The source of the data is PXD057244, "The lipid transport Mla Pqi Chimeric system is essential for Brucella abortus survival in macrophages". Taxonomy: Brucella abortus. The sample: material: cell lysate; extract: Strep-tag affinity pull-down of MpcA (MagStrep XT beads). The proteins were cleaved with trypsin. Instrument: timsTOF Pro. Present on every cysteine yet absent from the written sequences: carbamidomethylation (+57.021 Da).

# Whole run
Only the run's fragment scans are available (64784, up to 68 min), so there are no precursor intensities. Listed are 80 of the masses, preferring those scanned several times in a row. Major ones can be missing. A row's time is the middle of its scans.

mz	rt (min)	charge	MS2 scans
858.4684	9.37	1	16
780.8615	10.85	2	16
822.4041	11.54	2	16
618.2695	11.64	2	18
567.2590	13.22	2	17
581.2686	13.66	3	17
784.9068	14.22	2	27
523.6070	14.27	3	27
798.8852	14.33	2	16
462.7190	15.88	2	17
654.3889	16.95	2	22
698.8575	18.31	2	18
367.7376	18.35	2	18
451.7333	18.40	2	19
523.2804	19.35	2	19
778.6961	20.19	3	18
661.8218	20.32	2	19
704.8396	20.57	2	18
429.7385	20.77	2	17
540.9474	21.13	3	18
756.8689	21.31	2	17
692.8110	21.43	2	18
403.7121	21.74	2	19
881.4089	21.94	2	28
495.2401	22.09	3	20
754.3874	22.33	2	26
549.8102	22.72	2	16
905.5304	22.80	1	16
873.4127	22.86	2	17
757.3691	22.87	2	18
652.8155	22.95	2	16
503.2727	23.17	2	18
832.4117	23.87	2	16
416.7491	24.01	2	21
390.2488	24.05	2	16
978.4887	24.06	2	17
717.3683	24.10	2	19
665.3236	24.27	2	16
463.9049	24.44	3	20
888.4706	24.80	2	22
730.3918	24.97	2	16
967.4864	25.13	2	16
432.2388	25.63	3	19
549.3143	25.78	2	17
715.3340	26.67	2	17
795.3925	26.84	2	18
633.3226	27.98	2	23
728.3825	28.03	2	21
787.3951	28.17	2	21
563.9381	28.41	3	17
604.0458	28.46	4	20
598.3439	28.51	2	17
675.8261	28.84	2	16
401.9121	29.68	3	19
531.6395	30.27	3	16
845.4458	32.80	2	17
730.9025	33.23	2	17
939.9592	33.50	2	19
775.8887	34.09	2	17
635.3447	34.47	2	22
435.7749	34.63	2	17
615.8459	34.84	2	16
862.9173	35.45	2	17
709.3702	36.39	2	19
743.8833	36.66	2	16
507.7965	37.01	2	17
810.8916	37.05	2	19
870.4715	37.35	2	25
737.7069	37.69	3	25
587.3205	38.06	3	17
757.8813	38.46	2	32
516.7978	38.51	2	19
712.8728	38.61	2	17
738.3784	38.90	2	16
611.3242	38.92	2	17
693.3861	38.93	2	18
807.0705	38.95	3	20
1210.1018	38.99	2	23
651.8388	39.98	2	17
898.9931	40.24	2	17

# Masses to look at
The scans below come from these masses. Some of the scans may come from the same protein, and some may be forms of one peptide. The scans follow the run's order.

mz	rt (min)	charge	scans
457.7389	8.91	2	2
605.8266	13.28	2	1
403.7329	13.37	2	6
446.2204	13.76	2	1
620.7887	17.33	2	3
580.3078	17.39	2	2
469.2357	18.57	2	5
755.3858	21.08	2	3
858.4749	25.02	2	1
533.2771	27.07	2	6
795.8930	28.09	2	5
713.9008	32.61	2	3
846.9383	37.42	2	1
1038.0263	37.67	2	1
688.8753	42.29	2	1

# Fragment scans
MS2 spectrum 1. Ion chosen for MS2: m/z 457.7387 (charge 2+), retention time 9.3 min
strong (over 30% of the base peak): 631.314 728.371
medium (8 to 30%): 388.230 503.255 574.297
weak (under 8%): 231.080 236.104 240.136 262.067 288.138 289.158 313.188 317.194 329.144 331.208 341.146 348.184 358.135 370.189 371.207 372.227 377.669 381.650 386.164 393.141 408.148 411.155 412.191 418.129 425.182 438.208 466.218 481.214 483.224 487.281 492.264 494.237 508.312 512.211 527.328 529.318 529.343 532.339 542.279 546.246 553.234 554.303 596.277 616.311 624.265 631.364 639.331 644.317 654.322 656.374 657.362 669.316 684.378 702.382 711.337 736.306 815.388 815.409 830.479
Explained peaks: 317.194 y3 +AAR, 388.230 y4 +A, 503.255 y5 +D, 574.297 y6 +A, 631.314 y7 +G, 728.371 y8 +P, 815.409 y9 +S, 669.316 b8, 371.207 y4-NH3, 711.337 y8-NH3, 329.144 int ADAA, 341.146 int PGAD, 483.224 int PGADAA
Peptide: VSPGADAAAR
Match probability: 99%
Protein: Transcription-repair-coupling factor (mfd, Q577X8)

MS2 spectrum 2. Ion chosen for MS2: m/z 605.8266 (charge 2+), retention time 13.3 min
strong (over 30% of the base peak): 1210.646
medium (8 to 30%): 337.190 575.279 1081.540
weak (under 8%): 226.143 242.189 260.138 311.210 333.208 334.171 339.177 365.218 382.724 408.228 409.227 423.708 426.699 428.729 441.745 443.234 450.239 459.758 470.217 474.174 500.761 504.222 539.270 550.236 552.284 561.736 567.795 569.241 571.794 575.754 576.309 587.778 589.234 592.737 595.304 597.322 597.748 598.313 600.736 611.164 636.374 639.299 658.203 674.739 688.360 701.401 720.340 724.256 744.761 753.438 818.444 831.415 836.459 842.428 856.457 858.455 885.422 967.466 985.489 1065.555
Explained peaks: 575.279 y5, 688.360 y6 +I, 856.457 y8 +PA, 428.729 y8++, 985.489 y9 +E, 636.374 b6, 836.459 b8 +AE, 967.466 y9-H2O, 337.190 b3-H2O, 818.444 b8-H2O, 597.322 precursor-NH3++, 1210.646 precursor
Peptide: KPEPAIAEEAR
Match probability: 99%
Protein: Fimbrial subunit PilA (BruAb1_1640, Q57BM4)

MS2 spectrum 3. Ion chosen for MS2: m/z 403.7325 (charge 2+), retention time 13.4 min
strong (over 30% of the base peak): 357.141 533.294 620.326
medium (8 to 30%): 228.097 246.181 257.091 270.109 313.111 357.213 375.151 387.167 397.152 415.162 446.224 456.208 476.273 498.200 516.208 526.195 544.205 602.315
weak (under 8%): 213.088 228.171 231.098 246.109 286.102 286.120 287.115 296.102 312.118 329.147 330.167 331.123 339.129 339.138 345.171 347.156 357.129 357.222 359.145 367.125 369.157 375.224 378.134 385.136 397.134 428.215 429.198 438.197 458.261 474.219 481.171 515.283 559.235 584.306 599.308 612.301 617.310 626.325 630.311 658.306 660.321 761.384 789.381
Explained peaks: no ion series assigned
Peptide: no confident match

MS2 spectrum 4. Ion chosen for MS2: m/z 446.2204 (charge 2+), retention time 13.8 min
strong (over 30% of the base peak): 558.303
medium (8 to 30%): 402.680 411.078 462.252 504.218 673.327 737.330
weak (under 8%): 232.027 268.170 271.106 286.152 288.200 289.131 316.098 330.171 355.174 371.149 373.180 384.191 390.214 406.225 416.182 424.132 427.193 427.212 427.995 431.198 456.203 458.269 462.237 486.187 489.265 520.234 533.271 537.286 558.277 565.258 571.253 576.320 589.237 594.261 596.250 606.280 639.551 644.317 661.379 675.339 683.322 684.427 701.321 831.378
Explained peaks: 390.214 y3 +SQR, 558.303 y5 +PA, 673.327 y6 +D, 431.198 b4, 286.152 y2-NH3, 373.180 y3-NH3, 571.253 b6-H2O, 384.191 int PASQ
Peptide: AFDPASQR
Match probability: 99%
Protein: Transcription-repair-coupling factor (mfd, Q577X8)

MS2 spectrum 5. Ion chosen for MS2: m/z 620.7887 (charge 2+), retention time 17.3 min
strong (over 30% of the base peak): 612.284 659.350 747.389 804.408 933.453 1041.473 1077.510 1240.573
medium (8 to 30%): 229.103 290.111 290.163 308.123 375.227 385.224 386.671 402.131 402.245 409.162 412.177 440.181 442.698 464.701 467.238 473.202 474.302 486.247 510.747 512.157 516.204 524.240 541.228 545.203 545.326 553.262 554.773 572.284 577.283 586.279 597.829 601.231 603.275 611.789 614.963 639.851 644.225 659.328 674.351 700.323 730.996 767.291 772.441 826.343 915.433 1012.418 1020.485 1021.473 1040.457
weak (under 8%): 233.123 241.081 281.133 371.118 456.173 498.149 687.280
Explained peaks: 375.227 y3 +LDK, 474.302 y4 +V, 545.326 y5 +A, 747.389 y7 +SD, 804.408 y8 +G, 933.453 y9 +E, 467.238 y9++, 1020.485 y10 +S, 510.747 y10++, 1077.510 y11 +G, 308.123 b3 +YGS, 767.291 b8, 915.433 y9-H2O, 290.111 b3-H2O, 611.789 precursor-H2O++, 612.284 precursor-NH3++, 1240.573 precursor
Peptide: YGSEGSDAVLDK
Match probability: 99%
Protein: Transcription-repair-coupling factor (mfd, Q577X8)

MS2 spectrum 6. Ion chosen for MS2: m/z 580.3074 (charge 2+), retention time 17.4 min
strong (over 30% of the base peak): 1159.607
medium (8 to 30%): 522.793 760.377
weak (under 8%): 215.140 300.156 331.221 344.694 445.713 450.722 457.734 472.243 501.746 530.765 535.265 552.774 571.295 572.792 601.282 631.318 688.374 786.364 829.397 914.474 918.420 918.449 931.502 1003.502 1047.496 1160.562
Explained peaks: 331.221 y2 +RR, 688.374 y5 +EID, 344.694 y5++, 931.502 y7 +KD, 522.793 y8++ +L, 472.243 b4, 601.282 b5 +E, 829.397 b7 +ID, 786.364 y6-NH3, 914.474 y7-NH3, 457.734 y7-NH3++, 571.295 precursor-H2O++, 1159.607 precursor
Peptide: DLKDEIDRR
Match probability: 99%
Protein: Peptide chain release factor 2 (prfB, Q57DJ3)

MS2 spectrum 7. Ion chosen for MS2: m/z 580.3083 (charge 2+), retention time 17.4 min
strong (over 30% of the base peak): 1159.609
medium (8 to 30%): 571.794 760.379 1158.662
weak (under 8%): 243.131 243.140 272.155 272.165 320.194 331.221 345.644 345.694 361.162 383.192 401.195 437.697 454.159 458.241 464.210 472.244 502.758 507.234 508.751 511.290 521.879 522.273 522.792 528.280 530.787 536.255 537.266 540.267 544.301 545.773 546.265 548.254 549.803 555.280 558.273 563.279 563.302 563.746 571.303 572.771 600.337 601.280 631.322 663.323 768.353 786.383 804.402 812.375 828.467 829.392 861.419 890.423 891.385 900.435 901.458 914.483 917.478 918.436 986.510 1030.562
The same precursor as scan 6 and at about the same time. Shared peaks include that scan's b4, b5, b7, y2 and y8++.
Explained peaks: 331.221 y2 +RR, 522.792 y8++, 472.244 b4, 601.280 b5 +E, 829.392 b7 +ID, 812.375 b7-NH3, 571.303 precursor-H2O++, 571.794 precursor-NH3++, 1159.609 precursor
Peptide: DLKDEIDRR
Match probability: 90%
Protein: Peptide chain release factor 2 (prfB, Q57DJ3)

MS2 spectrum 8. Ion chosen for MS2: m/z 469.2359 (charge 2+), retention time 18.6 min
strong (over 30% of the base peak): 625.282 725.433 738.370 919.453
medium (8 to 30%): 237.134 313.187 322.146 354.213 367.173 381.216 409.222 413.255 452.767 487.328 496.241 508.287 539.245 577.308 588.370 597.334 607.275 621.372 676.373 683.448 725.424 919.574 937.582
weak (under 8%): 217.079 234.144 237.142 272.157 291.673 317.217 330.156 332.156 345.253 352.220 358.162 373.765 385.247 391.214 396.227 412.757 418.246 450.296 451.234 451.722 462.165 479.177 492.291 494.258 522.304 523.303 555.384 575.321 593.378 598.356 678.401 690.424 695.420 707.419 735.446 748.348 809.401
Explained peaks: 234.144 y2 +SK, 381.216 y3 +F, 496.241 y4 +D, 625.282 y5 +E, 738.370 y6 +I, 809.401 y7 +A, 313.187 b3 +QAI, 607.275 y5-H2O, 539.245 b5-H2O, 358.162 int IED, 479.177 int EDFS
Peptide: QAIEDFSK
Match probability: 99%
Protein: TPR domain protein (BruAb2_0269, Q579I1)
Likely co-fragmented peptide: LVHTGLIGK (2+), giving 317.217 y3, 487.328 y5, 508.287 b5, 588.370 y6, 621.372 b6, 725.433 y7

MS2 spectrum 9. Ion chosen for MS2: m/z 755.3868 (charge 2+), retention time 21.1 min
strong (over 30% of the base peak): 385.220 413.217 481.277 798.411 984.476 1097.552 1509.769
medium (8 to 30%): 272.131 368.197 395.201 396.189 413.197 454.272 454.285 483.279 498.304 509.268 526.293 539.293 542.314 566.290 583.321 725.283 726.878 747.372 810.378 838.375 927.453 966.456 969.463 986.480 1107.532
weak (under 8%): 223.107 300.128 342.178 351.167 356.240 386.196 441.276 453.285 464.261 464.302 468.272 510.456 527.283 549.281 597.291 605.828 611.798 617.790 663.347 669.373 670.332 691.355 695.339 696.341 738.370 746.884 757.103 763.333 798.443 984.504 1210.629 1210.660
Explained peaks: 454.272 y4, 669.373 y6 +QS, 798.411 y7 +E, 927.453 y8 +E, 984.476 y9 +G, 1097.552 y10 +L, 549.281 y10++, 1210.629 y11 +L, 605.828 y11++, 691.355 y13++ +GN, 726.878 y14++ +A, 300.128 b4, 413.217 b5 +L, 526.293 b6 +L, 583.321 b7 +G, 969.463 b10 +EEQ, 966.456 y9-H2O, 395.201 b5-H2O, 396.189 b5-NH3, 509.268 b6-NH3, 566.290 b7-NH3, 695.339 b8-NH3, 385.220 a5, 498.304 a6, 746.884 precursor-NH3++, 1509.769 precursor
Peptide: GAGNLLGEEQSGHIK
Match probability: 99%
Protein: Transcription-repair-coupling factor (mfd, Q577X8)

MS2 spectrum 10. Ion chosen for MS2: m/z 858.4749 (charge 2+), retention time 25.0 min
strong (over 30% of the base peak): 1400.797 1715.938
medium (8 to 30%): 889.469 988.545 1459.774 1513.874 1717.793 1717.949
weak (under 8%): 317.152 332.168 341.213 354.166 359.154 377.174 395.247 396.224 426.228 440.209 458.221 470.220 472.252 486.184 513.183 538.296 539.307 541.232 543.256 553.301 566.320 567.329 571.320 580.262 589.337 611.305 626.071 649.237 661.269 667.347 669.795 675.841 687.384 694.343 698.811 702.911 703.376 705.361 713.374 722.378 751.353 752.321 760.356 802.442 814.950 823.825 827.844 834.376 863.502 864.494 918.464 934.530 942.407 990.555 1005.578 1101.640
Explained peaks: 341.213 y3 +PPK, 863.502 y8, 934.530 y9 +A, 1005.578 y10 +A, 1400.797 y14, 1513.874 y15 +I, 814.950 y16++ +D, 470.220 b5, 988.545 y10-NH3, 1101.640 y11-NH3, 580.262 b6-H2O, 694.343 b7-NH3, 566.320 b12-H2O++, 1715.938 precursor, 396.224 int IPGQ, 538.296 int PGQIAA
Peptide: SDIPGQIAAPAKPEPPK
Match probability: 99%
Protein: Fimbrial subunit PilA (BruAb1_1640, Q57BM4)

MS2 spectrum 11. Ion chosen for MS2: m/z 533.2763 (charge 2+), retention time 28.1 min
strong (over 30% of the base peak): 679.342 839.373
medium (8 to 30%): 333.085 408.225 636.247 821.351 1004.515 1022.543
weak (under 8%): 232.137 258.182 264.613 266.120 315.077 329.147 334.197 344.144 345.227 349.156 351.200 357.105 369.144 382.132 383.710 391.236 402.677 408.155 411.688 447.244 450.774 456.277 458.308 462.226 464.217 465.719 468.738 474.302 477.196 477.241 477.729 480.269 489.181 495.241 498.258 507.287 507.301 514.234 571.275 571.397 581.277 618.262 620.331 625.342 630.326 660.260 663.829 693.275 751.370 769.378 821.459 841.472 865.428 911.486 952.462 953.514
Explained peaks: 351.200 y3 +FGK, 408.225 y4 +G, 507.287 y5 +V, 679.342 y7 +GD, 839.373 y8 +C, 952.462 y9 +I, 821.351 y8-H2O, 329.147 int GDVG, 333.085 int CGD
Peptide: LICGDVGFGK
Match probability: 99%
Protein: Transcription-repair-coupling factor (mfd, Q577X8)

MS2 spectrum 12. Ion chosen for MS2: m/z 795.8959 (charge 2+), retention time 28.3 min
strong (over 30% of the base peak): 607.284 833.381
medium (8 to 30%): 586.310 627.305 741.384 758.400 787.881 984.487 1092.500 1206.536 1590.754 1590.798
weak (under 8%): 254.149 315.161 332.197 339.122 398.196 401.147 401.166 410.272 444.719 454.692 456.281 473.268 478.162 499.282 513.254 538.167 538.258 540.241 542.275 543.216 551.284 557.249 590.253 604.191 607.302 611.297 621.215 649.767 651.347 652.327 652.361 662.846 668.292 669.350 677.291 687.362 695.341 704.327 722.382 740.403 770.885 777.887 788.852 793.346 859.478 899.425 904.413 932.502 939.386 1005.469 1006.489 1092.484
Explained peaks: 607.284 y5, 833.381 y7 +PE, 904.413 y8 +A, 1005.469 y9 +T, 1092.500 y10 +S, 1206.536 y11 +N, 499.282 b5, 586.310 b6 +S, 687.362 b7 +T, 758.400 b8 +A, 984.487 b10 +PE, 590.253 y5-NH3, 254.149 b3-H2O, 669.350 b7-H2O, 740.403 b8-H2O, 741.384 b8-NH3
Peptide: AISLNSTAPEPYN[Deamidated]GR
Match probability: 80%
Other possibilities: something unlisted (confidence 20%)
Protein: TPR domain protein (BruAb2_0269, Q579I1), if the peptide is right

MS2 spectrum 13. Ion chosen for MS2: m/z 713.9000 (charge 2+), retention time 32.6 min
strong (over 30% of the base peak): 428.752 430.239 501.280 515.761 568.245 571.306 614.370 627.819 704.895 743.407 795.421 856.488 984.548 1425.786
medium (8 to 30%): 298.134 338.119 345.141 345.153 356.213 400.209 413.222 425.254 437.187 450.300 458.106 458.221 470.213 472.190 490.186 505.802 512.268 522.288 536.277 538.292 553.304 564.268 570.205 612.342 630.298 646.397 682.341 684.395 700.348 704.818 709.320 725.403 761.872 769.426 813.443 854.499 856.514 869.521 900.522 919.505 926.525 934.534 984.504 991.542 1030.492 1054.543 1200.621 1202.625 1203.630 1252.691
Explained peaks: 430.239 y4, 501.280 y5 +A, 614.370 y6 +L, 743.407 y7 +E, 856.488 y8 +I, 428.752 y8++, 984.548 y9 +Q, 1200.621 y11 +ES, 356.213 b3 +LIE, 571.306 b5 +SQ, 684.395 b6 +I, 813.443 b7 +E, 926.525 b8 +L, 1252.691 b12, 413.222 y4-NH3, 725.403 y7-H2O, 1054.543 y10-NH3, 553.304 b5-H2O, 795.421 b7-H2O, 704.895 precursor-H2O++, 345.141 int ESQ
Peptide: LIESQIELAPGTR
Match probability: 99%
Protein: Fimbrial subunit PilA (BruAb1_1640, Q57BM4)

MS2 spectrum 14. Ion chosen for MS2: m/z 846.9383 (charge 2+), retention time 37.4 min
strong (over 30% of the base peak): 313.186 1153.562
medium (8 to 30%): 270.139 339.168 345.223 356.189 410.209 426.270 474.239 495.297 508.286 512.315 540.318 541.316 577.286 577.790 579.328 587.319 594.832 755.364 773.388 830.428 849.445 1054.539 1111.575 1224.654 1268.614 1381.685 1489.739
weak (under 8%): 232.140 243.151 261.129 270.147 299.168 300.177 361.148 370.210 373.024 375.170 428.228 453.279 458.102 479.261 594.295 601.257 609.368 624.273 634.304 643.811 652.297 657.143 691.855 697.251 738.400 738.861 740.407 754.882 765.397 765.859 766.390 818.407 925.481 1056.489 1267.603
Explained peaks: 232.140 y2 +GR, 345.223 y3 +I, 508.286 y4 +Y, 579.328 y5 +A, 765.397 y7 +DA, 1153.562 y10 +PQY, 577.286 y10++, 1267.603 y11 +N, 634.304 y11++, 754.882 y13++ +QL, 313.186 b3 +AIQ, 426.270 b4 +L, 540.318 b5 +N, 512.315 a5, 356.189 int QLN, 577.790 y10++ 13C
Peptide: AIQLNPQYDAAYIGR
Match probability: 99%
Protein: TPR domain protein (BruAb2_0269, Q579I1)

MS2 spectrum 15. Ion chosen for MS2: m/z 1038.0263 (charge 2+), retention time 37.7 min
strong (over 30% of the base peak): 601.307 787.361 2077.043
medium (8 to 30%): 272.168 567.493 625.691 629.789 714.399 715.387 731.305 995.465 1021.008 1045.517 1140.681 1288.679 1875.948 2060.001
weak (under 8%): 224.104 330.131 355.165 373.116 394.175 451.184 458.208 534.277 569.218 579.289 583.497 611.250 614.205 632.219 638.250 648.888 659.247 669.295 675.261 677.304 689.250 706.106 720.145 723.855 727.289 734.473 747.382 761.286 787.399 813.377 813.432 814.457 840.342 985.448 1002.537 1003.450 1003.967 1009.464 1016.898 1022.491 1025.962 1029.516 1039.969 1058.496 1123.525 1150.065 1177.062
Explained peaks: 272.168 y2 +PR, 601.307 y5 +QSN, 714.399 y6 +I, 1288.679 y12, 1875.948 y18, 787.361 b8, 1029.516 precursor-NH3++
Peptide: AQGSSENISSLTSVIQSNPR
Match probability: 90%
Protein: TPR domain protein (BruAb2_0269, Q579I1)

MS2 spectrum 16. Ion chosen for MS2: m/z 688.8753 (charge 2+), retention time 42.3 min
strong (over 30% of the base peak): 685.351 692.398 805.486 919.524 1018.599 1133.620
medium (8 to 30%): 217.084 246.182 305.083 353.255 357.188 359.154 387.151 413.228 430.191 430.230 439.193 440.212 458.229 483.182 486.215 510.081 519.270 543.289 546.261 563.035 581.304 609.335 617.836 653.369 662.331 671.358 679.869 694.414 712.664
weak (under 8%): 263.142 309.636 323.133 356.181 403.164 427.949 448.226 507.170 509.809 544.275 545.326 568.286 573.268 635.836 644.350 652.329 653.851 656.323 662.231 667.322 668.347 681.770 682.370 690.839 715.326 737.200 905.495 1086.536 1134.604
Explained peaks: 246.182 y2 +VK, 545.326 y5 +EAV, 692.398 y6 +F, 805.486 y7 +L, 919.524 y8 +N, 1018.599 y9 +V, 509.809 y9++, 1133.620 y10 +D, 617.836 y11++ +T, 653.369 y12++ +A, 359.154 b4, 458.229 b5 +V, 685.351 b7 +NL, 609.335 y11-NH3++, 644.350 y12-H2O++, 440.212 b5-H2O, 430.230 a5, 679.869 precursor-H2O++, 217.084 int TD, 430.191 int TDVN
Peptide: AATDVNLFEAVVK
Match probability: 99%
Protein: Transcription-repair-coupling factor (mfd, Q577X8)

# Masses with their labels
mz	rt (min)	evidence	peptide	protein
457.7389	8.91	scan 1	VSPGADAAAR	mfd
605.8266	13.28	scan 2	KPEPAIAEEAR	Fimbrial subunit PilA (Q57BM4)
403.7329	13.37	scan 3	not assigned	-
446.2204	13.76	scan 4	AFDPASQR	mfd
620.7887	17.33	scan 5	YGSEGSDAVLDK	mfd
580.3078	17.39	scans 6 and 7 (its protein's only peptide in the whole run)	DLKDEIDRR	prfB (rests on one peptide)
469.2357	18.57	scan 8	QAIEDFSK	TPR domain protein (Q579I1)
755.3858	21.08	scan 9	GAGNLLGEEQSGHIK	mfd
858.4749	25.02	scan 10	SDIPGQIAAPAKPEPPK	Fimbrial subunit PilA (Q57BM4)
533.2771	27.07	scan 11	LICGDVGFGK	mfd
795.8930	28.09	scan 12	AISLNSTAPEPYN[Deamidated]GR (uncertain)	TPR domain protein (Q579I1), if the peptide is right
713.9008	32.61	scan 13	LIESQIELAPGTR	Fimbrial subunit PilA (Q57BM4)
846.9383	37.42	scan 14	AIQLNPQYDAAYIGR	TPR domain protein (Q579I1)
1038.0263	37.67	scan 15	AQGSSENISSLTSVIQSNPR	TPR domain protein (Q579I1)
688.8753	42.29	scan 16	AATDVNLFEAVVK	mfd

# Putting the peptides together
- Scans 1, 4, 5, 9, 11 and 16: 6 peptides of Transcription-repair-coupling factor (mfd, Q577X8). These scans cover residues 88-97, 205-212, 388-400, 558-569, 650-659 and 979-993 of its 1170 residues.
- Scans 2, 10 and 13: 3 peptides of Fimbrial subunit PilA (BruAb1_1640, Q57BM4). These scans cover residues 74-114 of its 158 residues.
- Scans 8, 14 and 15: 3 peptides of TPR domain protein (BruAb2_0269, Q579I1). These scans cover residues 59-78, 140-154 and 200-207 of its 295 residues. Scan 12 may belong here too.